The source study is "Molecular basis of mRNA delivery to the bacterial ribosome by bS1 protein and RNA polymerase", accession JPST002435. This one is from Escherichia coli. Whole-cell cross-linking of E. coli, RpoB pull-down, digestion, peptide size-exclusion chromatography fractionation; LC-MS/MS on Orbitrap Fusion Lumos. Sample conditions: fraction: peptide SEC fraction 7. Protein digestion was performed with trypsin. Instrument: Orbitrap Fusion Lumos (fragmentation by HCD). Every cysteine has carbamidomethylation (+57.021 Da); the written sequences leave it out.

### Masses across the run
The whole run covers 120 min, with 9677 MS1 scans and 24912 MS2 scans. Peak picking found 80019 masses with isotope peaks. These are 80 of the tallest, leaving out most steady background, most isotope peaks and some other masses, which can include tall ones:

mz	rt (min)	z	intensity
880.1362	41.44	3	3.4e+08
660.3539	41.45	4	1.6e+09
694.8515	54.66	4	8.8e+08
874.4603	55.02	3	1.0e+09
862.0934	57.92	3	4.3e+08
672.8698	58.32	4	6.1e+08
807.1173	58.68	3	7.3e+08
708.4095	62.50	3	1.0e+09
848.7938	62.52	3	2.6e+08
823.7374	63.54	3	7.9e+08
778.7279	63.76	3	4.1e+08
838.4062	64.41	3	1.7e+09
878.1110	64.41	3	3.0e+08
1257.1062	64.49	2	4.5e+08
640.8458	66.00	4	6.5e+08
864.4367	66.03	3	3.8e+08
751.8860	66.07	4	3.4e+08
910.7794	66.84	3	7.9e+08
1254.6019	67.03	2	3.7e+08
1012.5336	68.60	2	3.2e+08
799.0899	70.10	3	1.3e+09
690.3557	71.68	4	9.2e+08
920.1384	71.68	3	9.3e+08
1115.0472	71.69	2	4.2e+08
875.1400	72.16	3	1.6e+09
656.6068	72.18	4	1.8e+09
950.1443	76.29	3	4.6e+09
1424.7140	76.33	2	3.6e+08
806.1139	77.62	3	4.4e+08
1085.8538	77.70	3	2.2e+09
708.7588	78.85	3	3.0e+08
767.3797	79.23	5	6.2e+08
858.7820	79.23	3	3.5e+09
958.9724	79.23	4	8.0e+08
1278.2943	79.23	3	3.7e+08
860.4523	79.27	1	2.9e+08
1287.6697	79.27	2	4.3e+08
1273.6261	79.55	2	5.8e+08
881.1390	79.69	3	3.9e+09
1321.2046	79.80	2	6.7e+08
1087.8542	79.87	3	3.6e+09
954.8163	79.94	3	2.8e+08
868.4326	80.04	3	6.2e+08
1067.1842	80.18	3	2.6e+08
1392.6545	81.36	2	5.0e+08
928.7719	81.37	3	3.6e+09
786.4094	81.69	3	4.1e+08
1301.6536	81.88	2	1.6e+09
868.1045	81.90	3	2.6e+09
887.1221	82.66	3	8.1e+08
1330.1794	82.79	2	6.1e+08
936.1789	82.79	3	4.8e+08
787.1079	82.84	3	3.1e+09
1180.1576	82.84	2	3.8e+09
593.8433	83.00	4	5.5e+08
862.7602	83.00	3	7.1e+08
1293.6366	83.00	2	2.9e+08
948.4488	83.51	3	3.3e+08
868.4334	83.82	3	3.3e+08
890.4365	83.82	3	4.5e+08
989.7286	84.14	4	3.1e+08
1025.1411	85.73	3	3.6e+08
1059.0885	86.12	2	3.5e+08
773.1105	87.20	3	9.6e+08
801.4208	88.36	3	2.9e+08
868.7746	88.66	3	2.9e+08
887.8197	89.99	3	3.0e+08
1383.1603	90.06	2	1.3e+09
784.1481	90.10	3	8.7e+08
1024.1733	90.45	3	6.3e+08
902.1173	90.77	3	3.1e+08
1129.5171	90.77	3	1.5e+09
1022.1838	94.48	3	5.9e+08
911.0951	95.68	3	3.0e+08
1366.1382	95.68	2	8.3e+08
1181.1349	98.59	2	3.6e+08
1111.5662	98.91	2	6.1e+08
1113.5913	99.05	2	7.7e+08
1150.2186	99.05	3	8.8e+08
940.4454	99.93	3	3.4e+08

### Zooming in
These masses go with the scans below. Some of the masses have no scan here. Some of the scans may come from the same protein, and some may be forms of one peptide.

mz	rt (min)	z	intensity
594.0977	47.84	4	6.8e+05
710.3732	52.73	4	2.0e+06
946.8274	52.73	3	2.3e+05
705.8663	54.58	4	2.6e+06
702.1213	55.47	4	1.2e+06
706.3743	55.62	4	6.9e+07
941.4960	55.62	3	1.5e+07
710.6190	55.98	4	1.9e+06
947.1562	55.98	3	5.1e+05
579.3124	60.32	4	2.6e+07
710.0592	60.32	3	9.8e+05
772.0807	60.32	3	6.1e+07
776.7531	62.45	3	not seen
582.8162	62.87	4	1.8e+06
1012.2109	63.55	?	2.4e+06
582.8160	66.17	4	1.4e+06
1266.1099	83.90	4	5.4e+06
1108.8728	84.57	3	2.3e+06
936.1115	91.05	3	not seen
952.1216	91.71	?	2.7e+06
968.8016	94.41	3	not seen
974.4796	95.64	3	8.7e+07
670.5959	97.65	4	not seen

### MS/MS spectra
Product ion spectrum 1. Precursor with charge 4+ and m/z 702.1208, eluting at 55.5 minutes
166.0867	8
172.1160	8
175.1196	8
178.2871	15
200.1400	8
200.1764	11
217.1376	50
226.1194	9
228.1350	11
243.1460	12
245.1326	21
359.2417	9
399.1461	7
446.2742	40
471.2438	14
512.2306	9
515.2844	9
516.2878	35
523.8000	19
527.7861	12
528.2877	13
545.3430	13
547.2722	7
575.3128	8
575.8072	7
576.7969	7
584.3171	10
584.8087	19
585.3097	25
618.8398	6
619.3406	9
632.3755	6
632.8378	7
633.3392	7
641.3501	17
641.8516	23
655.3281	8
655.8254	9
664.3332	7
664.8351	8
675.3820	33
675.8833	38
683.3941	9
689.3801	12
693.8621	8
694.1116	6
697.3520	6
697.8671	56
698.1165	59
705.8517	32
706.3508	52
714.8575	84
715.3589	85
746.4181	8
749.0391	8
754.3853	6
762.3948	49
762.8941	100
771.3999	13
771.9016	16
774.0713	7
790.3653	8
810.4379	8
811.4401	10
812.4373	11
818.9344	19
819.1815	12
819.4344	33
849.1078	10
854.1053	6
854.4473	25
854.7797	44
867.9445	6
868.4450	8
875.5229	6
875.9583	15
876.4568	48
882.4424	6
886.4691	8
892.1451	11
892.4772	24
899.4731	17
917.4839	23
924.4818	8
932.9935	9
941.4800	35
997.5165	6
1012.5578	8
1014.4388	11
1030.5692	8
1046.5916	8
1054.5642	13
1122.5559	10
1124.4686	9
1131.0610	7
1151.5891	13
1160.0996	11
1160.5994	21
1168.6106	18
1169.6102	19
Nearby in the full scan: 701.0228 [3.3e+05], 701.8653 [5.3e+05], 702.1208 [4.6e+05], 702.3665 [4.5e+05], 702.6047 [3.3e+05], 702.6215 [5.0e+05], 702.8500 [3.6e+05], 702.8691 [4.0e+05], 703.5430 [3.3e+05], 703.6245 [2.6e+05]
Proposed peptide: no peptide assigned

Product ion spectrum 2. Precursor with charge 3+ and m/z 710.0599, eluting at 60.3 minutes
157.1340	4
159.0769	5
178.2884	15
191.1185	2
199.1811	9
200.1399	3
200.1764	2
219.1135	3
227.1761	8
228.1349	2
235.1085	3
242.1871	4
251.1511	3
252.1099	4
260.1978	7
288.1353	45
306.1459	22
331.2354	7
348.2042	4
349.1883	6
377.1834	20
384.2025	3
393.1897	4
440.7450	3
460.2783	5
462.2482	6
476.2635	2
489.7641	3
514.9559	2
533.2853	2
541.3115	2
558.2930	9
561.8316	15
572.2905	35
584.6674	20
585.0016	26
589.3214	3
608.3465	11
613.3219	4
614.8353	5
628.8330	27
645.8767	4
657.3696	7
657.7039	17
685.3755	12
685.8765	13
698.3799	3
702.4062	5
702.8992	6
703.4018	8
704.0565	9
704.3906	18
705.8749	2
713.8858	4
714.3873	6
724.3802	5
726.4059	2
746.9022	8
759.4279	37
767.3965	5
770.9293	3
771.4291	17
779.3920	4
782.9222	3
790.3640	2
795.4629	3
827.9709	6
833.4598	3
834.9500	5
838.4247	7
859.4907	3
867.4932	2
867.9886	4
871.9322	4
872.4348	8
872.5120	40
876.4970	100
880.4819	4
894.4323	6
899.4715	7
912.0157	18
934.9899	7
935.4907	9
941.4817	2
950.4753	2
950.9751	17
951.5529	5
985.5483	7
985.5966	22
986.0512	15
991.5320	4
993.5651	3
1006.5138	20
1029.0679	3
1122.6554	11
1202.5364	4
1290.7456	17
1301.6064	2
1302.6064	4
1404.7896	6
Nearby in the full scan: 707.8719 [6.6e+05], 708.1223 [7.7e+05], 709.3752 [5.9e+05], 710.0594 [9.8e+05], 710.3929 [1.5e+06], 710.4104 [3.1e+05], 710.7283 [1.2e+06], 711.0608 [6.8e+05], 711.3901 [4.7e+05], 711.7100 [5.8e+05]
Proposed peptide: ASFAPLHNPAHLIGIEEALK [confident]
Marked peaks: y2 260.20 | y3 331.24 | y4 460.28 | y5 589.32 | y6 702.41 | y7 759.43 | y8 872.51 | y9 985.60 | y10 1122.66 | y10(2+) 561.83 | y12 1290.75 | y12(2+) 645.88 | y13 1404.79 | y13(2+) 702.90 | y14(2+) 771.43 | y15(2+) 827.97 | y16(2+) 876.50 | y17(2+) 912.02 | y17(3+) 608.35 | y18(2+) 985.55 | y18(3+) 657.37 | y19(2+) 1029.07 | b2 159.08 | b3 306.15 | b4 377.18 | b7 724.38 | b8 838.42 | b10 1006.51 | b11(2+) 572.29 | b12(2+) 628.83 | b13(2+) 685.38 | b14(2+) 713.89 | b16(2+) 834.95 | b17(2+) 899.47 | b18(2+) 934.99 | b19(2+) 991.53 | y2-H2O 242.19 | y16-H2O(2+) 867.49 | y16-NH3(2+) 867.99 | b3-H2O 288.14 | a4 349.19 | p-H2O(3+) 704.06 | p-NH3(3+) 704.39 | int. FA-CO 191.12 | int. LI-CO 199.18 | int. FA 219.11 | int. LI 227.18 | int. SF 235.11 | int. LH 251.15 | int. HN 252.11 | int. PLH 348.20 | int. PLHN 462.25 | b13(2+) isotope 685.88 | y13(2+) isotope 703.40 | b14(2+) isotope 714.39 | b18(2+) isotope 935.49 | y18(2+) isotope 986.05

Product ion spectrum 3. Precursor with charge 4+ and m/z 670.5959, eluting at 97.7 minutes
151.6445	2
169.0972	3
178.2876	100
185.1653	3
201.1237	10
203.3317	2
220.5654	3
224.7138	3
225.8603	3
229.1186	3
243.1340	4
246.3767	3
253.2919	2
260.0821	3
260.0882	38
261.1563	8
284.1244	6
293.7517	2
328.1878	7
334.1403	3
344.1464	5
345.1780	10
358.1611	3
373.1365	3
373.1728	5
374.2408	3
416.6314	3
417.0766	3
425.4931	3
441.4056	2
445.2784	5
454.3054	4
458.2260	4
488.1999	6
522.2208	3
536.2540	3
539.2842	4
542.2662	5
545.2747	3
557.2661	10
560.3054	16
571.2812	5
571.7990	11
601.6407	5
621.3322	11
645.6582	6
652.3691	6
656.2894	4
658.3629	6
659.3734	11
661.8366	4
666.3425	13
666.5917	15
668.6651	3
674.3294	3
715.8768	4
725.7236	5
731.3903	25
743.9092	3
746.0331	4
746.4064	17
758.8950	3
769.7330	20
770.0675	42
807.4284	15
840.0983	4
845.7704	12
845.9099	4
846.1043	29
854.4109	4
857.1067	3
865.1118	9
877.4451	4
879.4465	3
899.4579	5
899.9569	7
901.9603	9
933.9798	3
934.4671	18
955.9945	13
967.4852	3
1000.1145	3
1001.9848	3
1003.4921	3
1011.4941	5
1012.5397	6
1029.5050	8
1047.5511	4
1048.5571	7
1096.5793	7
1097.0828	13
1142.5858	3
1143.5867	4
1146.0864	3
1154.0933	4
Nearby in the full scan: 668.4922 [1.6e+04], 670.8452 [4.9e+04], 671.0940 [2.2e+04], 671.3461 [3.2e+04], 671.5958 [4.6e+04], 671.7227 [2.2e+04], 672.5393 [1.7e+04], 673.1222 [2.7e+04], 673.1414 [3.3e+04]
Proposed peptide: SGDIDPAIIFHLHDTLGMSVDAINK [confident]
Marked peaks: y2 261.16 | y3 374.24 | y4 445.28 | y5 560.31 | y6 659.37 | y7 746.41 | y8 877.45 | y9 934.47 | y10 1047.55 | y16(2+) 899.46 | y17(2+) 955.99 | y18(2+) 1012.54 | y20(2+) 1096.58 | y20(3+) 731.39 | y21(2+) 1154.09 | y21(3+) 769.73 | y22(3+) 807.43 | y23(3+) 845.77 | b3 260.09 | b4 373.17 | b5 488.20 | b7 656.29 | b17(2+) 901.96 | b17(3+) 601.64 | b18(2+) 967.49 | b19(3+) 674.33 | b19-H2O(2+) 1001.98 | a4 345.18 | p-NH3(4+) 666.34 | int. DPA 284.12 | int. DID 344.15 | p-NH3(4+) isotope 666.59 | y21(3+) isotope 770.07 | y23(3+) isotope 846.10 | y16(2+) isotope 899.96 | y20(2+) isotope 1097.08

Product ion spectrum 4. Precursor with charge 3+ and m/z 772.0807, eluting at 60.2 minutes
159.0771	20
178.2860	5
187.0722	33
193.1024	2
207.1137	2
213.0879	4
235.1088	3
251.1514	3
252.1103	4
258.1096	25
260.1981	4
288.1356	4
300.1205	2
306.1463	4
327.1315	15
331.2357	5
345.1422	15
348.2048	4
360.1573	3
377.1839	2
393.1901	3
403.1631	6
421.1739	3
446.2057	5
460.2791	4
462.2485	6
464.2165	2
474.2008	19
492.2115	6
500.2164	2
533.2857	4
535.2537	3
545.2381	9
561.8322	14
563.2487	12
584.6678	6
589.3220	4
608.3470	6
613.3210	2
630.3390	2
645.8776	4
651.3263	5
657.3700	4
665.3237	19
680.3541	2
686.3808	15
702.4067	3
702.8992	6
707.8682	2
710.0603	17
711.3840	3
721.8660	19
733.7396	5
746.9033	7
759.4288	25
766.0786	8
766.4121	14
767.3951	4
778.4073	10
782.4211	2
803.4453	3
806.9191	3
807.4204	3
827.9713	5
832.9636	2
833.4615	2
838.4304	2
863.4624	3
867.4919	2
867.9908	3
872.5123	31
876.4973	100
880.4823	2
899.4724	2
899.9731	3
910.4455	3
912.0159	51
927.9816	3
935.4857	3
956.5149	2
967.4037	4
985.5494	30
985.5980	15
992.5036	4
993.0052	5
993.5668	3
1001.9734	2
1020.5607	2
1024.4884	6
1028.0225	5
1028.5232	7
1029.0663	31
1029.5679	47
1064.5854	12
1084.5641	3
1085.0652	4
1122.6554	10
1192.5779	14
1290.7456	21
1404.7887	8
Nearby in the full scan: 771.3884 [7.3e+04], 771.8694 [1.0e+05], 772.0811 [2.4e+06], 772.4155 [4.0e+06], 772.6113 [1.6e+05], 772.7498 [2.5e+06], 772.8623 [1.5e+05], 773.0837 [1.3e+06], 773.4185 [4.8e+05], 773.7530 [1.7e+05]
Compared with scan 2, this peptide measures about 186.06 Da heavier. The two peak together, so the shorter may have broken off the longer in the ion source. Recurring here: that scan's y12(2+), y13, y13(2+), y15(2+), y16(2+), y17(2+), y18(2+) and y19(2+). Shifted by that mass: that scan's b2 to 345.14 (b4 here), b3 to 492.21 (b5 here), b4 to 563.25 (b6 here), b7 to 910.45 (b9 here), b8 to 1024.49 (b10 here).
Proposed peptide: DAASFAPLHNPAHLIGIEEALK [confident]
Marked peaks: y2 260.20 | y3 331.24 | y4 460.28 | y5 589.32 | y6 702.41 | y7 759.43 | y8 872.51 | y9 985.60 | y10 1122.66 | y10(2+) 561.83 | y12 1290.75 | y12(2+) 645.88 | y13 1404.79 | y13(2+) 702.90 | y15(2+) 827.97 | y16(2+) 876.50 | y17(2+) 912.02 | y18(2+) 985.55 | y19(2+) 1029.07 | y19(3+) 686.38 | y20(2+) 1064.59 | y20(3+) 710.06 | y21(3+) 733.74 | b2 187.07 | b3 258.11 | b4 345.14 | b5 492.21 | b6 563.25 | b9 910.45 | b10 1024.49 | b12 1192.58 | b13(2+) 665.32 | b14(2+) 721.87 | b15(2+) 778.41 | b16(2+) 806.92 | b17(2+) 863.46 | b18(2+) 927.98 | b19(2+) 992.50 | b20(2+) 1028.02 | b21(2+) 1084.56 | y16-H2O(2+) 867.49 | y16-NH3(2+) 867.99 | y19-NH3(2+) 1020.56 | b4-H2O 327.13 | b5-H2O 474.20 | b6-H2O 545.24 | a2 159.08 | a5 464.22 | a6 535.25 | p-H2O(3+) 766.08 | p-NH3(3+) 766.41 | int. SF-CO 207.11 | int. SF 235.11 | int. LH 251.15 | int. HN 252.11 | int. ASF-H2O 288.14 | int. ASF 306.15 | int. PLH 348.20 | int. AASF 377.18 | int. PLHN 462.25 | int. PLHNPA 630.34 | b16(2+) isotope 807.42 | b19(2+) isotope 993.01 | b20(2+) isotope 1028.52 | y19(2+) isotope 1029.57 | b21(2+) isotope 1085.07

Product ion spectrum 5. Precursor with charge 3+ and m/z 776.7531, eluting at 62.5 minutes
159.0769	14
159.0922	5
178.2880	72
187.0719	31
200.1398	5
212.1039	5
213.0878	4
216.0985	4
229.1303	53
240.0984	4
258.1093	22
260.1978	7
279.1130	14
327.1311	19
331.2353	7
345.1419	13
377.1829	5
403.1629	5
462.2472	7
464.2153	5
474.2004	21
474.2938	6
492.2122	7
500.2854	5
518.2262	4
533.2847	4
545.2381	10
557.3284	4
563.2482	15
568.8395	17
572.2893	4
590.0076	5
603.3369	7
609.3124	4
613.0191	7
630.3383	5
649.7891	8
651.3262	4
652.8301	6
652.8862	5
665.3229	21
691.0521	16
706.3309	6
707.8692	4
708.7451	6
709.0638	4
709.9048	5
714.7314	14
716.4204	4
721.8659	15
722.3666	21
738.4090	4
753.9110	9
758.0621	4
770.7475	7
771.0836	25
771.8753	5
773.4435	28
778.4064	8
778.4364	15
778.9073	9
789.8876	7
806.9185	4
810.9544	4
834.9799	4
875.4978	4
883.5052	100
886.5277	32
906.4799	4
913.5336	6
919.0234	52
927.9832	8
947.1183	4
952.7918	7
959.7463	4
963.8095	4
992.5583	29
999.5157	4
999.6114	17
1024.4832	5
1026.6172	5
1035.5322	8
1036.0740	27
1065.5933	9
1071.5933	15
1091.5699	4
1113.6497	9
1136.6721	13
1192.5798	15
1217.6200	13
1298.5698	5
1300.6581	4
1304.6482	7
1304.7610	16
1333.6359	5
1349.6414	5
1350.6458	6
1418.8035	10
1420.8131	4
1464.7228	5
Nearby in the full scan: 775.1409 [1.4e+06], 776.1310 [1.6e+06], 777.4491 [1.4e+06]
Compared with scan 4, this peptide measures about 14.02 Da heavier. Recurring here: scan 4's b12, b13(2+), b14(2+), b15(2+), b16(2+), b18(2+), y2 and y3. Moved by the same mass, divided by the ion's charge: scan 4's b19(2+) to 999.52, b21(2+) to 1091.57, y4 to 474.29, y5 to 603.34, y6 to 716.42.
Proposed peptide: DAASFAPLHNPAHLIGIEE(me)ALK [probable]
Marked peaks: y2 260.20 | y3 331.24 | y4 474.29 | y5 603.34 | y6 716.42 | y7 773.44 | y8 886.53 | y9 999.61 | y10 1136.67 | y10(2+) 568.84 | y12 1304.76 | y12(2+) 652.89 | y13 1418.80 | y13(2+) 709.90 | y14(2+) 778.44 | y15(2+) 834.98 | y16(2+) 883.51 | y17(2+) 919.02 | y18(2+) 992.56 | y19(2+) 1036.07 | y19(3+) 691.05 | y20(2+) 1071.59 | y20(3+) 714.73 | y21(3+) 738.41 | b2 187.07 | b3 258.11 | b4 345.14 | b5 492.21 | b6 563.25 | b10 1024.48 | b12 1192.58 | b13(2+) 665.32 | b14(2+) 721.87 | b15(2+) 778.41 | b16(2+) 806.92 | b18(2+) 927.98 | b19(2+) 999.52 | b21(2+) 1091.57 | b3-H2O 240.10 | b4-H2O 327.13 | b5-H2O 474.20 | b6-H2O 545.24 | a2 159.08 | a5 464.22 | p-H2O(3+) 770.75 | p-NH3(3+) 771.08 | int. NP 212.10 | int. AASF 377.18 | int. PLHN 462.25 | int. PLHNPA 630.34 | b14(2+) isotope 722.37 | b15(2+) isotope 778.91

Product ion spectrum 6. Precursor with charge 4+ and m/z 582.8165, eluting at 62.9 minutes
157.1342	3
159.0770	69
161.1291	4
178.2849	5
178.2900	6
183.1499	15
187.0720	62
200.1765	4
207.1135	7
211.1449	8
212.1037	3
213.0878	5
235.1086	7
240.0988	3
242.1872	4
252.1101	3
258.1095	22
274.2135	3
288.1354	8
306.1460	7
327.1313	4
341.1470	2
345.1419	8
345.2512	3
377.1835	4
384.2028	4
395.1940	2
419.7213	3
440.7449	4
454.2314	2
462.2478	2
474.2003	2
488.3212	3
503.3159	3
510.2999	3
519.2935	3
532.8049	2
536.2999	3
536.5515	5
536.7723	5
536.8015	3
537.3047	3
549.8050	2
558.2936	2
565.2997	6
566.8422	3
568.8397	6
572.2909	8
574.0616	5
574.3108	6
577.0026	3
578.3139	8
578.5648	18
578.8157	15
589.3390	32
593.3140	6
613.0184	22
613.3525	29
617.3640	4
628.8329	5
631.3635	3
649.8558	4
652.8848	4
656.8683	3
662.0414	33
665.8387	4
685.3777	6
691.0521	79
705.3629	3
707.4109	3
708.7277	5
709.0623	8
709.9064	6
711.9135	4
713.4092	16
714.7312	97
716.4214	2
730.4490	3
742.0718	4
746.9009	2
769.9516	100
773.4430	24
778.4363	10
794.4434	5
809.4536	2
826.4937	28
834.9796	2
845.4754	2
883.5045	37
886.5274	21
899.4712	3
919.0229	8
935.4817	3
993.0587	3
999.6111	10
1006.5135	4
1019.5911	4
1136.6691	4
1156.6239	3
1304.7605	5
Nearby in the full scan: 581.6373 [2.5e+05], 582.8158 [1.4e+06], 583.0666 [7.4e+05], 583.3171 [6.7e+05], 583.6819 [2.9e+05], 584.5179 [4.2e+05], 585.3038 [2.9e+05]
The same neutral mass and time as scan 5, whose y12(2+), y13(2+), y14(2+), y15(2+), y16(2+), y17(2+), y19(3+) and y20(3+) recur. So this is probably the same peptide, though this scan can't settle it alone.
Proposed peptide: no peptide assigned

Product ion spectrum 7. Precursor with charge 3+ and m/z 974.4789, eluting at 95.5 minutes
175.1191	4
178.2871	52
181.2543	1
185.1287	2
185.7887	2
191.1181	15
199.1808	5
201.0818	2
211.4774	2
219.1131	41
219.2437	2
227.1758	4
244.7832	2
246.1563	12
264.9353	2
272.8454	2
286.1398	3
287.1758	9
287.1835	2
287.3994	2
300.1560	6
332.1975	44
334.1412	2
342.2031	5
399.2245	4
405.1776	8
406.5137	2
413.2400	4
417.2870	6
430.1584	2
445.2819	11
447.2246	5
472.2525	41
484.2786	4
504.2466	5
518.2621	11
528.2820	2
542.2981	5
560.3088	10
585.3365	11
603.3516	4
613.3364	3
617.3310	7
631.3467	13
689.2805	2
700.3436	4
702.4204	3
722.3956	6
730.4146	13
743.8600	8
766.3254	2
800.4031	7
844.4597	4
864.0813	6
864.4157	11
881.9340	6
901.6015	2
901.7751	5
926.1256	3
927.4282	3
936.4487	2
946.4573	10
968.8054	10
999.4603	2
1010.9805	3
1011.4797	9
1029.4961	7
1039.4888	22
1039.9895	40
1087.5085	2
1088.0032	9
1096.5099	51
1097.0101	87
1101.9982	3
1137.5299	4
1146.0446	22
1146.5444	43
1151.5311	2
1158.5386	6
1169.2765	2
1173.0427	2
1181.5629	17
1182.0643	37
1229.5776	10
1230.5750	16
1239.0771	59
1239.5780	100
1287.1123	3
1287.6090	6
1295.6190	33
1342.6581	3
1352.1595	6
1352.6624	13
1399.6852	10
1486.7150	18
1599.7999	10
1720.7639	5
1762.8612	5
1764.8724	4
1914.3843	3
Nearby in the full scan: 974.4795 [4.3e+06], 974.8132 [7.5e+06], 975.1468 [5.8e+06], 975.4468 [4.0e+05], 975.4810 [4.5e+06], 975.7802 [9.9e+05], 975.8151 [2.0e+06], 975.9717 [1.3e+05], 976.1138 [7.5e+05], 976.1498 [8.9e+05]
Proposed peptide: FAIIDAVNGEEYLSGLAECFHLPEAR [confident]
Marked peaks: y1 175.12 | y2 246.16 | y4 472.25 | y5 585.34 | y6 722.40 | y8 1029.50 | y9 1158.54 | y10 1229.58 | y11 1342.66 | y12 1399.69 | y12(2+) 700.34 | y13 1486.72 | y13(2+) 743.86 | y14 1599.80 | y14(2+) 800.40 | y15 1762.86 | y15(2+) 881.93 | y16(2+) 946.46 | y17(2+) 1010.98 | y18(2+) 1039.49 | y19(2+) 1096.51 | y20(2+) 1146.04 | y21(2+) 1181.56 | y22(2+) 1239.08 | y23(2+) 1295.62 | y23(3+) 864.08 | y24(2+) 1352.16 | y24(3+) 901.78 | b2 219.11 | b3 332.20 | b4 445.28 | b5 560.31 | b6 631.35 | b7 730.41 | b8 844.46 | y8-H2O 1011.48 | y19-H2O(2+) 1087.51 | y19-NH3(2+) 1088.00 | y20-NH3(2+) 1137.53 | y21-NH3(2+) 1173.04 | y23-NH3(2+) 1287.11 | b5-H2O 542.30 | b6-H2O 613.34 | a2 191.12 | a4 417.29 | a6 603.35 | a7 702.42 | p-NH3(3+) 968.81 | int. AI 185.13 | int. II-CO 199.18 | int. II 227.18 | int. DAV 286.14 | int. IDA 300.16 | int. IID 342.20 | int. IDAV 399.22 | int. AIID 413.24 | int. NGEE 430.16 | y23(3+) isotope 864.42 | y18(2+) isotope 1039.99 | y19(2+) isotope 1097.01 | y20(2+) isotope 1146.54 | y21(2+) isotope 1182.06 | y22(2+) isotope 1239.58 | y23-NH3(2+) isotope 1287.61 | y24(2+) isotope 1352.66

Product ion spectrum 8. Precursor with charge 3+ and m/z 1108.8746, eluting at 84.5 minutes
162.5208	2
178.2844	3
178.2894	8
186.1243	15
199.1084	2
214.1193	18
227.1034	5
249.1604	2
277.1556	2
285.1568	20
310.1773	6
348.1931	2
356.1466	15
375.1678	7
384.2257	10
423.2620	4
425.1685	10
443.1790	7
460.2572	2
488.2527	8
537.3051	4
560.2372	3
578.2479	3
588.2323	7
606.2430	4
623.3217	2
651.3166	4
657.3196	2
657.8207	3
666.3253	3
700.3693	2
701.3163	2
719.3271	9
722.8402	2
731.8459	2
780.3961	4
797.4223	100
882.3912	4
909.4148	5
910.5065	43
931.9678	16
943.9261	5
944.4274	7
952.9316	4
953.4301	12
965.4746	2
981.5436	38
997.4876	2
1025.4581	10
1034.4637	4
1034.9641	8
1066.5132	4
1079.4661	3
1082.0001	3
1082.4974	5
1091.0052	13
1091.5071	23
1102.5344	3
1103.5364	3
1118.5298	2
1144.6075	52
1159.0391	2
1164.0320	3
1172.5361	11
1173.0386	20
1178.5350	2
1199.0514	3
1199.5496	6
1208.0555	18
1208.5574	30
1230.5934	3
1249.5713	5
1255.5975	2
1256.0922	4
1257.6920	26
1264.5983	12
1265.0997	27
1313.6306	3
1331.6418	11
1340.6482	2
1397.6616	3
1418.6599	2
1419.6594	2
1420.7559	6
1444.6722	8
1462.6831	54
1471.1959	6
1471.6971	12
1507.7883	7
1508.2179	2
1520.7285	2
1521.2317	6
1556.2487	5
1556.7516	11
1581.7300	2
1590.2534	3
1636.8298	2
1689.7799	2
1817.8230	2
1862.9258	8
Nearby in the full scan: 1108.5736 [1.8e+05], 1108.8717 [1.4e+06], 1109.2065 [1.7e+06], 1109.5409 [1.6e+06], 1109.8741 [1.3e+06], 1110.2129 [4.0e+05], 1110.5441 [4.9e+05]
Proposed peptide: NVAVFDTAFHQTMPEESYLYALPYNLYK [confident]
Marked peaks: y2 310.18 | y3 423.26 | y4 537.31 | y5 700.37 | y6 797.42 | y7 910.51 | y8 981.54 | y9 1144.61 | y10 1257.69 | y11 1420.76 | y12 1507.79 | y13 1636.83 | y15 1862.93 | y15(2+) 931.97 | y16(2+) 997.49 | y23(2+) 1397.66 | y24(2+) 1471.20 | y25(2+) 1520.73 | y26(2+) 1556.25 | b2 214.12 | b3 285.16 | b4 384.23 | b9 965.47 | b10 1102.53 | b11 1230.59 | b12 1331.64 | b12(2+) 666.33 | b13 1462.68 | b13(2+) 731.85 | b16 1817.82 | b16(2+) 909.41 | b17(2+) 952.93 | b18(2+) 1034.46 | b19(2+) 1091.01 | b20(2+) 1172.54 | b21(2+) 1208.06 | b22(2+) 1264.60 | b26(2+) 1508.22 | y6-NH3 780.40 | y18-NH3(2+) 1103.54 | b12-H2O 1313.63 | b12-H2O(2+) 657.32 | b13-H2O 1444.67 | b13-H2O(2+) 722.84 | b17-H2O(2+) 943.93 | b18-H2O(2+) 1025.46 | b19-H2O(2+) 1082.00 | b19-NH3(2+) 1082.50 | b20-NH3(2+) 1164.03 | b21-H2O(2+) 1199.05 | b21-NH3(2+) 1199.55 | b22-H2O(2+) 1255.60 | b22-NH3(2+) 1256.09 | a2 186.12 | int. PE-CO 199.11 | int. PE 227.10 | int. YL-CO 249.16 | int. YL 277.16 | int. LYA 348.19 | int. PEE 356.15 | int. PYN 375.17 | int. PEES 443.18 | int. LPYN 488.25 | int. PEESY 606.24 | int. PYNLY 651.32 | int. PEESYL 719.33 | b12-H2O(2+) isotope 657.82 | b17-H2O(2+) isotope 944.43 | b18(2+) isotope 1034.96 | b19(2+) isotope 1091.51 | b20(2+) isotope 1173.04 | b21(2+) isotope 1208.56 | b22(2+) isotope 1265.10 | y24(2+) isotope 1471.70 | y25(2+) isotope 1521.23 | y26(2+) isotope 1556.75

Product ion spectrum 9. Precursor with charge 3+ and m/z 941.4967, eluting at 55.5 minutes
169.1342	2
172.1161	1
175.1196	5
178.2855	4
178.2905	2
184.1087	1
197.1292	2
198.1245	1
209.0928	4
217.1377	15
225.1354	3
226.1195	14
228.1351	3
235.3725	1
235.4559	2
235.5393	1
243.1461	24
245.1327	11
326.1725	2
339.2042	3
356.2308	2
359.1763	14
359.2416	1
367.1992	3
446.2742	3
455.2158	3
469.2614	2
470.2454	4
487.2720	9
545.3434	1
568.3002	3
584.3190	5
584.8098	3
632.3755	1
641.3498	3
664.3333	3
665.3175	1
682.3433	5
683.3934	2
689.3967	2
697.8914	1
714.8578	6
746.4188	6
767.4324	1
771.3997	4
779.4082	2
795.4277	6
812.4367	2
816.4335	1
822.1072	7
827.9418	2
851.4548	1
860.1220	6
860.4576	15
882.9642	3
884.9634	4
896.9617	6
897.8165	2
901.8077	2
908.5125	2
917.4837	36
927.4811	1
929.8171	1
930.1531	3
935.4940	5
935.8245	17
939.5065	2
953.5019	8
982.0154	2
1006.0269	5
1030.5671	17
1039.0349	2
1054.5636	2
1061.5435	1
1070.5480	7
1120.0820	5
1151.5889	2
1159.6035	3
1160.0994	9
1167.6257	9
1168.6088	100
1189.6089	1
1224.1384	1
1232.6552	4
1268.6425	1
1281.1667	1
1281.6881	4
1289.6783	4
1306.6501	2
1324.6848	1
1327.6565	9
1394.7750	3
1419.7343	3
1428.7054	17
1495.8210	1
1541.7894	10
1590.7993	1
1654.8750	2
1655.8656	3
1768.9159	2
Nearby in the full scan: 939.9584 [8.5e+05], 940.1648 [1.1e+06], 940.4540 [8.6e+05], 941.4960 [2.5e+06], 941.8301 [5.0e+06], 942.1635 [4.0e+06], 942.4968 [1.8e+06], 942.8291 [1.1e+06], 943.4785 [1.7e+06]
Proposed peptide: MLNKPVEELNIITCHLGNGGSVSAIR [confident]
Marked peaks: y1 175.12 | y3 359.24 | y4 446.27 | y5 545.34 | y6 632.38 | y7 689.40 | y8 746.42 | y9 860.46 | y10 917.48 | y11 1030.57 | y12 1167.63 | y13 1327.66 | y13(2+) 664.33 | y14 1428.71 | y14(2+) 714.86 | y15 1541.79 | y15(2+) 771.40 | y16 1654.88 | y16(2+) 827.94 | y17 1768.92 | y17(2+) 884.96 | y19(2+) 1006.03 | y20(2+) 1070.55 | y21(2+) 1120.08 | y23(2+) 1232.66 | y23(3+) 822.11 | y24(2+) 1289.68 | y24(3+) 860.12 | y25(3+) 897.82 | b2 245.13 | b3 359.18 | b4 487.27 | b5 584.32 | b6 683.39 | b7 812.44 | b9 1054.56 | b10 1168.61 | b10(2+) 584.81 | b11 1281.69 | b11(2+) 641.35 | b12 1394.78 | b12(2+) 697.89 | b13 1495.82 | b14 1655.87 | b15(2+) 896.96 | b16(2+) 953.50 | b17(2+) 982.02 | b18(2+) 1039.03 | b25(2+) 1324.68 | y20-H2O(2+) 1061.54 | y22-H2O(2+) 1159.60 | y22-NH3(2+) 1160.10 | y23-NH3(2+) 1224.14 | y24-NH3(2+) 1281.17 | b4-H2O 469.26 | b4-NH3 470.25 | b10-NH3 1151.59 | a2 217.14 | p-H2O(3+) 935.49 | p-NH3(3+) 935.82 | int. PV-CO 169.13 | int. PV 197.13 | int. LN 228.14 | int. NK 243.15 | int. PVE 326.17 | int. LNK 356.23 | int. PVEE 455.22 | int. PVEEL 568.30 | int. PVEELN 682.34

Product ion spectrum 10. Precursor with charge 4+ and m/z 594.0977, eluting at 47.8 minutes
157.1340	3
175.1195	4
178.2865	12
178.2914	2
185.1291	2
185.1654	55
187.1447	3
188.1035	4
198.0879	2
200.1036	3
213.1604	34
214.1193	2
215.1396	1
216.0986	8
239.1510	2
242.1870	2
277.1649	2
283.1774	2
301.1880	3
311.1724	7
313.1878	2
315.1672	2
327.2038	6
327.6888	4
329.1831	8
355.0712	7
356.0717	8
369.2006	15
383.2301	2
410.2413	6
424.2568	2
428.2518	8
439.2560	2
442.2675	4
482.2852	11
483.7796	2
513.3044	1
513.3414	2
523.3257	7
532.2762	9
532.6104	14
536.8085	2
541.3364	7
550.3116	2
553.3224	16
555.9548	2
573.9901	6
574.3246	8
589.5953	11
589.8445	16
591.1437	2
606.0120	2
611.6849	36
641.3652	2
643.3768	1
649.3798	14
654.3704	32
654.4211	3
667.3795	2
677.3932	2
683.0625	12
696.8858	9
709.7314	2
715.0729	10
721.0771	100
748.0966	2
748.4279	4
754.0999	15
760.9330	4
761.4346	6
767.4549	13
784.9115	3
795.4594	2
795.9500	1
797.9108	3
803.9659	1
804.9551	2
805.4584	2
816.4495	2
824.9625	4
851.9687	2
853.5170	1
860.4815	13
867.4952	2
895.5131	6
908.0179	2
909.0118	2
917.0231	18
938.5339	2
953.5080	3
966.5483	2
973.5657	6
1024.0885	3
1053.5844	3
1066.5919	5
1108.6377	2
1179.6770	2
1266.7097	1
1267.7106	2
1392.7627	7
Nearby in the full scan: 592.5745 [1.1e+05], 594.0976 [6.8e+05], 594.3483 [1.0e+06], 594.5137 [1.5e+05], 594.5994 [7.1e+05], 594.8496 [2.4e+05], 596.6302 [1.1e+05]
Proposed peptide: IVNTILAQKPELSAQLTAIGHR [confident]
Marked peaks: y1 175.12 | y3 369.20 | y4 482.29 | y5 553.32 | y5(2+) 277.16 | y6 654.37 | y6(2+) 327.69 | y7 767.45 | y8 895.51 | y9 966.55 | y9(2+) 483.78 | y10 1053.58 | y13 1392.76 | y13(2+) 696.89 | y14(2+) 760.93 | y15(2+) 824.96 | y15(3+) 550.31 | y16(2+) 860.48 | y16(3+) 573.99 | y17(2+) 917.02 | y17(3+) 611.68 | y18(2+) 973.57 | y18(3+) 649.38 | y19(2+) 1024.09 | y19(3+) 683.06 | y20(3+) 721.08 | y21(3+) 754.10 | b2 213.16 | b3 327.20 | b4 428.25 | b5 541.34 | b6 654.42 | b8 853.52 | b15(2+) 803.97 | y8-H2O(2+) 439.26 | y15-NH3(2+) 816.45 | y16-NH3(2+) 851.97 | y17-H2O(2+) 908.02 | b4-H2O 410.24 | b5-H2O 523.33 | a2 185.17 | a5 513.34 | p-H2O(4+) 589.60 | p-NH3(4+) 589.84 | int. LA-CO 157.13 | int. LA 185.13 | int. TI-CO 187.14 | int. NT-CO 188.10 | int. NT-H2O 198.09 | int. AQ 200.10 | int. VN 214.12 | int. TI 215.14 | int. NT 216.10 | int. NTI-H2O 311.17 | int. LAQ 313.19 | int. VNT 315.17 | int. NTI 329.18 | int. NTIL 442.27 | y16(3+) isotope 574.32 | y14(2+) isotope 761.43

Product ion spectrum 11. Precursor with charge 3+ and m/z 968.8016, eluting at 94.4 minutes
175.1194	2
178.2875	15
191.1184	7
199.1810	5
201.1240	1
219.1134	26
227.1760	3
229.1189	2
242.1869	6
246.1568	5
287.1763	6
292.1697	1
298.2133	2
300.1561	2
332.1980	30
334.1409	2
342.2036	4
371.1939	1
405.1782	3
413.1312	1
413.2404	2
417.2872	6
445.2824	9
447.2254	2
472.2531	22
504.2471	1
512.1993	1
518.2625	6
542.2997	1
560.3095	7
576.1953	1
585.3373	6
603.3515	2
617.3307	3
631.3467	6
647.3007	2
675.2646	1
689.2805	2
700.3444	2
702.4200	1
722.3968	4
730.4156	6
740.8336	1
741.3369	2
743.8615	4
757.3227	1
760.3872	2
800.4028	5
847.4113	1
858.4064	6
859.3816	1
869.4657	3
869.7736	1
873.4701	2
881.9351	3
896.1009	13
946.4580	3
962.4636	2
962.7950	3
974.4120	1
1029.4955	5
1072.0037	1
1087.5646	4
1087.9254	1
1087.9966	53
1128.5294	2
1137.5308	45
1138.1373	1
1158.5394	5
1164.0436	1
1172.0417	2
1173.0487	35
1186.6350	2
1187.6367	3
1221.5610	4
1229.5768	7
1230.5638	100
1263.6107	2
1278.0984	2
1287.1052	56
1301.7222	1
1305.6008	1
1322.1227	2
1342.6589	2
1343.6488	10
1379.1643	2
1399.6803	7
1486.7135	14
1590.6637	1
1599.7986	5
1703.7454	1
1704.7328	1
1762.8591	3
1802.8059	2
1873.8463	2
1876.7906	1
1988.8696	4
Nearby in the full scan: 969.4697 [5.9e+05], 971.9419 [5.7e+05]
Relative to scan 7, this peptide measures about 17.03 Da lighter. Recurring here: scan 7's y12(2+), y13, y13(2+), y14, y14(2+), y15, y15(2+) and y16(2+). Moved by the same mass, divided by the ion's charge: that scan's y19(2+) to 1088.00, y20(2+) to 1137.53, y21(2+) to 1173.05, y22(2+) to 1230.56, y23(2+) to 1287.11.
Proposed peptide: FAIIDAVN(-nh3)GEEYLSGLAECFHLPEAR [likely]
Marked peaks: y1 175.12 | y2 246.16 | y4 472.25 | y5 585.34 | y6 722.40 | y7 869.47 | y8 1029.50 | y9 1158.54 | y10 1229.58 | y11 1342.66 | y12 1399.68 | y12(2+) 700.34 | y13 1486.71 | y13(2+) 743.86 | y14 1599.80 | y14(2+) 800.40 | y15 1762.86 | y15(2+) 881.94 | y16(2+) 946.46 | y19(2+) 1088.00 | y20(2+) 1137.53 | y21(2+) 1173.05 | y22(2+) 1230.56 | y23(2+) 1287.11 | y23(3+) 858.41 | y24(2+) 1343.65 | y24(3+) 896.10 | y25(2+) 1379.16 | b2 219.11 | b3 332.20 | b4 445.28 | b5 560.31 | b6 631.35 | b7 730.42 | b12 1305.60 | y20-H2O(2+) 1128.53 | y21-H2O(2+) 1164.04 | y22-H2O(2+) 1221.56 | y23-H2O(2+) 1278.10 | b5-H2O 542.30 | a2 191.12 | a4 417.29 | a6 603.35 | a7 702.42 | p-H2O(3+) 962.80 | int. II-CO 199.18 | int. LS 201.12 | int. II 227.18 | int. ID 229.12 | int. AII 298.21 | int. IDA 300.16 | int. IID 342.20 | int. GLAE 371.19 | int. N(-nh3)GEE 413.13 | int. AIID 413.24

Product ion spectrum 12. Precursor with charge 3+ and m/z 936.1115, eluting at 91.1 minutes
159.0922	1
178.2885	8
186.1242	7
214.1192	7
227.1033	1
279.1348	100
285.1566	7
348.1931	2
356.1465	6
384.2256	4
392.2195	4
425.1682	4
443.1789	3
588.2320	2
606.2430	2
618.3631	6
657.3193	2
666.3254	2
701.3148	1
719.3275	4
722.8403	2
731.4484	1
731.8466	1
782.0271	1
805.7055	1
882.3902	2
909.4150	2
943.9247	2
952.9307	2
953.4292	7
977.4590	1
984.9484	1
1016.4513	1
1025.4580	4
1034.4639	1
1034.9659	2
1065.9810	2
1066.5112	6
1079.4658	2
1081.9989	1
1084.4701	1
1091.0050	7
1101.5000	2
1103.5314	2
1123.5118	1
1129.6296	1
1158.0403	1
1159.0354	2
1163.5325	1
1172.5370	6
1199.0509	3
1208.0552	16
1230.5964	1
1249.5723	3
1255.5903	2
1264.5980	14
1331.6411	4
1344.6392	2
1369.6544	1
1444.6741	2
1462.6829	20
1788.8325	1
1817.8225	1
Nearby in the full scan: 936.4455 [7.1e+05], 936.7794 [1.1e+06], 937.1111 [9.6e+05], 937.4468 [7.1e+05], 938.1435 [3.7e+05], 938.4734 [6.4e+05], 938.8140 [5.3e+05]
Compared with scan 8, this peptide measures about 518.29 Da lighter. Recurring here: scan 8's b16, b16(2+), b17(2+), b18(2+), b19(2+), b20(2+), b21(2+) and b22(2+). Moved by the same mass: scan 8's y6 to 279.13 (y2 here), y7 to 392.22 (y3 here), y15 to 1344.64 (y11 here).
Proposed peptide: NVAVFDTAFHQTMPEESYLYALPY [confident]
Marked peaks: y2 279.13 | y3 392.22 | y11 1344.64 | b2 214.12 | b3 285.16 | b4 384.23 | b11 1230.60 | b12 1331.64 | b12(2+) 666.33 | b13 1462.68 | b13(2+) 731.85 | b16 1817.82 | b16(2+) 909.42 | b17(2+) 952.93 | b18(2+) 1034.46 | b19(2+) 1091.01 | b20(2+) 1172.54 | b21(2+) 1208.06 | b22(2+) 1264.60 | b12-H2O(2+) 657.32 | b13-H2O 1444.67 | b13-H2O(2+) 722.84 | b17-H2O(2+) 943.92 | b18-H2O(2+) 1025.46 | b19-H2O(2+) 1082.00 | b20-H2O(2+) 1163.53 | b21-H2O(2+) 1199.05 | b22-H2O(2+) 1255.59 | a2 186.12 | int. PE 227.10 | int. LYA 348.19 | int. PEE 356.15 | int. PEES 443.18 | int. PEESY 606.24 | int. PEESYL 719.33 | b18(2+) isotope 1034.97

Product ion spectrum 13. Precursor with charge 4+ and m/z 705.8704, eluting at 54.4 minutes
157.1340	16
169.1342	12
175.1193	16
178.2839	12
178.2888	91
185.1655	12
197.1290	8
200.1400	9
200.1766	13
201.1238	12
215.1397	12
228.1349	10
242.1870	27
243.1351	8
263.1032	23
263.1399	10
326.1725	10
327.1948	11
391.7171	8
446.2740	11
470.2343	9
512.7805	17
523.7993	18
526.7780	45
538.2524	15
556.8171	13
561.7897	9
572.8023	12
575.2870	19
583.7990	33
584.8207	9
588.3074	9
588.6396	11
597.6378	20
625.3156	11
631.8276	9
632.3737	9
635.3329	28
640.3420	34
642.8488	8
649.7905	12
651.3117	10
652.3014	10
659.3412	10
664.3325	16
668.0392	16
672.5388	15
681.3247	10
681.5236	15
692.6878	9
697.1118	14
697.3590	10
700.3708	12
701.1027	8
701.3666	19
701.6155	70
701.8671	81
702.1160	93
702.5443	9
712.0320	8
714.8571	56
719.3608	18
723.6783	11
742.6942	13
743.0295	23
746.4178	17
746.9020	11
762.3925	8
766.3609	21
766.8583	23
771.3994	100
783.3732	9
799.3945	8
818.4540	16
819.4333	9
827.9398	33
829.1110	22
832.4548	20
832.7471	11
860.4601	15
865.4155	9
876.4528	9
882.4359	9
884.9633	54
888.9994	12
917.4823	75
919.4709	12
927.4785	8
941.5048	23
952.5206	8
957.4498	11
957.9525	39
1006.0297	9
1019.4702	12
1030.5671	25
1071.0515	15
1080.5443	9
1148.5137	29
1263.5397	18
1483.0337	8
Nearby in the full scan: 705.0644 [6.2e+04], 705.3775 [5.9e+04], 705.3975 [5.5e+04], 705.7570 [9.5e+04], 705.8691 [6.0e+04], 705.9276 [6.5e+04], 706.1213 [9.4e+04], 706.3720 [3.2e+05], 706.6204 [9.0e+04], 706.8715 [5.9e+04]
Relative to scan 9, this peptide measures about 2.02 Da lighter. The peaks in common include that scan's y10, y11, y13(2+), y14(2+), y15(2+), y16(2+), y17(2+) and y19(2+). Moved by the same mass, divided by the ion's charge: scan 9's b10(2+) to 583.80, b11(2+) to 640.34.
Proposed peptide: M(ox)LNKPVE(-h2o)ELNIITCHLGNGGSVSAIR [likely]; alternatively M(ox)LNKPVEE(-h2o)LNIITCHLGNGGSVSAIR [unlikely]
The doubt is over which residue is modified.
Marked peaks for the leading candidate: y1 175.12 | y4 446.27 | y6 632.37 | y8 746.42 | y9 860.46 | y10 917.48 | y11 1030.57 | y13(2+) 664.33 | y14(2+) 714.86 | y15(2+) 771.40 | y16(2+) 827.94 | y17(2+) 884.96 | y18(2+) 941.50 | y19(2+) 1006.03 | b8(2+) 470.23 | b9(2+) 526.78 | b10(2+) 583.80 | b11(2+) 640.34 | b15(3+) 597.64 | b16(3+) 635.33 | y15-H2O(2+) 762.39 | y16-NH3(2+) 819.43 | y17-NH3(2+) 876.45 | b2-CH4SO 197.13 | b10-NH3(2+) 575.29 | b11-NH3(2+) 631.83 | p-H2O(4+) 701.37 | p-NH3(4+) 701.62 | p-NH3(4+) isotope 701.87 | p-NH3(4+) 2nd isotope 702.12

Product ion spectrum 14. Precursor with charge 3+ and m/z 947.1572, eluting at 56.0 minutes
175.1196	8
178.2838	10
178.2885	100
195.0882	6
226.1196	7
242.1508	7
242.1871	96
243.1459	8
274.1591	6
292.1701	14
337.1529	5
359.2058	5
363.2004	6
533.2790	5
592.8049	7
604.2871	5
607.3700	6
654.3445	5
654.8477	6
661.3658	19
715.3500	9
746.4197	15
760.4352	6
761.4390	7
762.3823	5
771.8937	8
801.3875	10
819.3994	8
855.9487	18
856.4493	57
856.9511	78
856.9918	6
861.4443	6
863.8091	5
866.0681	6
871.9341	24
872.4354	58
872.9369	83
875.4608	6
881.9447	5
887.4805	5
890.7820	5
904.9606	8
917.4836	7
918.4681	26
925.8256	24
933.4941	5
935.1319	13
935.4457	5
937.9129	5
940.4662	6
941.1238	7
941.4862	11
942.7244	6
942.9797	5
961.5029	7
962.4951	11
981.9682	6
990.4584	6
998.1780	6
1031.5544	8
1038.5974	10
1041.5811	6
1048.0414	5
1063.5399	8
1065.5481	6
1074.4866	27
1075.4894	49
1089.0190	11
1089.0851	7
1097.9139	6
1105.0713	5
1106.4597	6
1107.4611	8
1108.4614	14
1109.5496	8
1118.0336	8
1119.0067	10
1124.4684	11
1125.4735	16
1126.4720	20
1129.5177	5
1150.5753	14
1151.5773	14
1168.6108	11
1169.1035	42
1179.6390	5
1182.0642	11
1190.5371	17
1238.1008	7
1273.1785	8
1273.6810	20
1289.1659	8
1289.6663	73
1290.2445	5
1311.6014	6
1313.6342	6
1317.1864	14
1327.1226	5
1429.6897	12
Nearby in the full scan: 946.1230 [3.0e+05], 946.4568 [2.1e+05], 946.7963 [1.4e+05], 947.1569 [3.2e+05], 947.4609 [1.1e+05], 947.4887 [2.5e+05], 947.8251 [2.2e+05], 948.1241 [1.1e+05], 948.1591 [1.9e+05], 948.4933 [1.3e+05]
Proposed peptide: M(ox)LNKPVEELNIITCHLGN(deam)GGSVSAIR [probable]
Marked peaks: y1 175.12 | y8 746.42 | y9 861.44 | y10 918.47 | y11 1031.55 | y12 1168.61 | y14 1429.69 | y14(2+) 715.35 | y15(2+) 771.89 | y22(2+) 1169.10 | b10(2+) 592.80 | b15(2+) 904.96 | b16(2+) 961.50 | y12-NH3 1151.58 | y18-NH3(2+) 933.49 | p-CH4SO(3+) 925.83 | p-NH3(3+) 941.49

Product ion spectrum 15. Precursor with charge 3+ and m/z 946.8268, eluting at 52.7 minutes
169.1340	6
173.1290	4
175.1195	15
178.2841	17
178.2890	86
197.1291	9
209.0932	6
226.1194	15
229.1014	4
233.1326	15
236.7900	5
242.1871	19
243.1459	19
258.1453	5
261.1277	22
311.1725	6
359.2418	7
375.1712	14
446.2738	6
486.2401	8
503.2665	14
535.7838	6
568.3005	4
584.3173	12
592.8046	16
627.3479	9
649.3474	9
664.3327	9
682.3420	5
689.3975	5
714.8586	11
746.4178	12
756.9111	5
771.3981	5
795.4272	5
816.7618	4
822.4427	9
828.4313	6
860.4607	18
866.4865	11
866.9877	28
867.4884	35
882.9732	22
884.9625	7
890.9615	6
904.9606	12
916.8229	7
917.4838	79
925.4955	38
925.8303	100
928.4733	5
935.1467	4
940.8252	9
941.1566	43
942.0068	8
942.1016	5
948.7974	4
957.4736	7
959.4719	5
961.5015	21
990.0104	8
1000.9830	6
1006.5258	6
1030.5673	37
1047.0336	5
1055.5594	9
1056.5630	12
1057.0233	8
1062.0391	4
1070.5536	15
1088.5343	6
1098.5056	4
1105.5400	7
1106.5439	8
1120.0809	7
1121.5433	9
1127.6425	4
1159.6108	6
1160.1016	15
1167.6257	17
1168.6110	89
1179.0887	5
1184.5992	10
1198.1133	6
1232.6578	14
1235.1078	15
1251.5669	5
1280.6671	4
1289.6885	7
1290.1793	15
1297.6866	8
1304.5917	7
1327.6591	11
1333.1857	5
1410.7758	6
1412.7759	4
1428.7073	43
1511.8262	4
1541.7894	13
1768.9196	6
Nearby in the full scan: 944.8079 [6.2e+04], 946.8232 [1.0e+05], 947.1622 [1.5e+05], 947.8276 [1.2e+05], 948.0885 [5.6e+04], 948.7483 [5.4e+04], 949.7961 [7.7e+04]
Compared with scan 14, the neutral mass is about 0.99 Da lighter. Shared peaks include that scan's b10(2+), b15(2+), b16(2+), y1 and y8. Shifted by that mass: that scan's y9 to 860.46, y10 to 917.48, y11 to 1030.57, y12 to 1167.63, y14 to 1428.71.
Proposed peptide: M(ox)LNKPVEELNIITCHLGNGGSVSAIR [confident]
Marked peaks: y1 175.12 | y3 359.24 | y4 446.27 | y7 689.40 | y8 746.42 | y9 860.46 | y10 917.48 | y11 1030.57 | y12 1167.63 | y12(2+) 584.32 | y13 1327.66 | y13(2+) 664.33 | y14 1428.71 | y14(2+) 714.86 | y15 1541.79 | y15(2+) 771.40 | y17 1768.92 | y17(2+) 884.96 | y21(2+) 1120.08 | y22(2+) 1168.61 | y23(2+) 1232.66 | y24(2+) 1289.69 | b2 261.13 | b3 375.17 | b4 503.27 | b7 828.43 | b8 957.47 | b9 1070.55 | b9(2+) 535.78 | b10 1184.60 | b10(2+) 592.80 | b11 1297.69 | b11(2+) 649.35 | b12 1410.78 | b13 1511.83 | b15(2+) 904.96 | b16(2+) 961.50 | b17(2+) 990.01 | b18(2+) 1047.03 | y20-NH3(2+) 1062.04 | y22-H2O(2+) 1159.61 | y22-NH3(2+) 1160.10 | b2-CH4SO 197.13 | b3-CH4SO 311.17 | b4-NH3 486.24 | b11-NH3 1280.67 | a2 233.13 | p-CH4SO(3+) 925.50 | p-H2O(3+) 940.83 | p-NH3(3+) 941.16 | int. NK 243.15 | int. VSA 258.15 | int. PVEEL 568.30 | int. PVEELN 682.34 | p-CH4SO(3+) isotope 925.83 | y24(2+) isotope 1290.18

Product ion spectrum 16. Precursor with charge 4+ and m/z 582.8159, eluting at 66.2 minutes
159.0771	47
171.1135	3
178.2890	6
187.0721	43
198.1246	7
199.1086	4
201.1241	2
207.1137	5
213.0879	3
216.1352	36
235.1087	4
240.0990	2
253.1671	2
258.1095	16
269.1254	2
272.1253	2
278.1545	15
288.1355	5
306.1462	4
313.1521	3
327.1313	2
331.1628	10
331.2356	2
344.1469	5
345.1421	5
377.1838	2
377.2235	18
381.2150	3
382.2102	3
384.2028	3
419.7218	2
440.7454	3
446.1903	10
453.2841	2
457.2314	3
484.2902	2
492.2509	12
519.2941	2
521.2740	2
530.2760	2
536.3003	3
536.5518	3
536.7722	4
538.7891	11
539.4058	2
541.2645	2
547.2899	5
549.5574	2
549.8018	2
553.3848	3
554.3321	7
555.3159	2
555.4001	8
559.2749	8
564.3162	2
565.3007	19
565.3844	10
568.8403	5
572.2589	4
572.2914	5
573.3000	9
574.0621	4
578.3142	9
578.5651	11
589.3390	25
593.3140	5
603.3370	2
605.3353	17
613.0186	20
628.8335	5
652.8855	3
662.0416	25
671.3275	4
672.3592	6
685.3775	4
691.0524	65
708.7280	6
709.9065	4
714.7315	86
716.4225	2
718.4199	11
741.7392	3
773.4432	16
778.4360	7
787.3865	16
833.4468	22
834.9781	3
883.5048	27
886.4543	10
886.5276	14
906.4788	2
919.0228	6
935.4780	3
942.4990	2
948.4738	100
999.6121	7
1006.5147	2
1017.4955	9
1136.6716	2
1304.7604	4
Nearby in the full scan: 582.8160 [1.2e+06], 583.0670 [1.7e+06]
Proposed peptide: DAASFAPLHNPAHLIGIE(me)EALK [possible]; alternatively DAASFAPLHNPAHLIGIEE(me)ALK [possible]
The doubt is over which residue is modified.
Marked peaks for the leading candidate: y3 331.24 | y5 603.34 | y6 716.42 | y7 773.44 | y8 886.53 | y9 999.61 | y10 1136.67 | y10(2+) 568.84 | y12 1304.76 | y12(2+) 652.89 | y13(2+) 709.91 | y14(2+) 778.44 | y14(3+) 519.29 | y15(2+) 834.98 | y16(2+) 883.50 | y16(3+) 589.34 | y17(2+) 919.02 | y17(3+) 613.02 | y18(3+) 662.04 | y19(3+) 691.05 | y20(3+) 714.73 | y20(4+) 536.30 | b2 187.07 | b3 258.11 | b4 345.14 | b3-H2O 240.10 | b4-H2O 327.13 | a2 159.08 | p-H2O(4+) 578.31 | p-NH3(4+) 578.57 | int. IG 171.11 | int. SF-CO 207.11 | int. SF 235.11 | int. ASF-H2O 288.14 | int. ASF 306.15 | int. E(me)EA 344.15 | int. AASF 377.18 | int. IE(me)EA 457.23 | y20(4+) isotope 536.55

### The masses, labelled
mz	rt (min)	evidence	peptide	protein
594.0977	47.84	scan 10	IVNTILAQKPELSAQLTAIGHR	ackA
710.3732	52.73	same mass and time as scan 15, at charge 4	M(ox)LNKPVEELNIITCHLGNGGSVSAIR	ackA
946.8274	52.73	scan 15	M(ox)LNKPVEELNIITCHLGNGGSVSAIR	ackA
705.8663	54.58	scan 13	M(ox)LNKPVE(-h2o)ELNIITCHLGNGGSVSAIR (uncertain)	ackA, if the peptide is right
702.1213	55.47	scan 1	no label	-
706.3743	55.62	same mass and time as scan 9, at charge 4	MLNKPVEELNIITCHLGNGGSVSAIR	ackA
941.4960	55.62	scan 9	MLNKPVEELNIITCHLGNGGSVSAIR	ackA
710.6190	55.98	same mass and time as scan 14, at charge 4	M(ox)LNKPVEELNIITCHLGN(deam)GGSVSAIR	ackA
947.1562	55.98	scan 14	M(ox)LNKPVEELNIITCHLGN(deam)GGSVSAIR	ackA
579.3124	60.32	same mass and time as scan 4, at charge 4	DAASFAPLHNPAHLIGIEEALK	ackA
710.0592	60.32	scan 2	ASFAPLHNPAHLIGIEEALK	ackA
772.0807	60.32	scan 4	DAASFAPLHNPAHLIGIEEALK	ackA
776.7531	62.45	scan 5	DAASFAPLHNPAHLIGIEE(me)ALK	ackA
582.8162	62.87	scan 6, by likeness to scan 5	DAASFAPLHNPAHLIGIEE(me)ALK	ackA
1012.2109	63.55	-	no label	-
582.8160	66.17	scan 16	DAASFAPLHNPAHLIGIE(me)EALK (site uncertain)	ackA
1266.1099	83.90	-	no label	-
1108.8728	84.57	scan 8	NVAVFDTAFHQTMPEESYLYALPYNLYK	ackA
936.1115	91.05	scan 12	NVAVFDTAFHQTMPEESYLYALPY	ackA
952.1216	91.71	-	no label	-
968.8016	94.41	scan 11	FAIIDAVN(-nh3)GEEYLSGLAECFHLPEAR (uncertain)	ackA, if the peptide is right
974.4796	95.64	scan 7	FAIIDAVNGEEYLSGLAECFHLPEAR	ackA
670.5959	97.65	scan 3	SGDIDPAIIFHLHDTLGMSVDAINK	ackA

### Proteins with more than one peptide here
- Scans 2, 3, 4, 5, 7, 8, 9, 10, 12, 14, 15 and 16: 8 peptides of Acetate kinase (ackA, P0A6A5). These scans cover residues 18-43, 70-91, 115-136, 145-172, 196-221 and 244-268 of its 400 residues. Scans 11 and 13 may belong here too.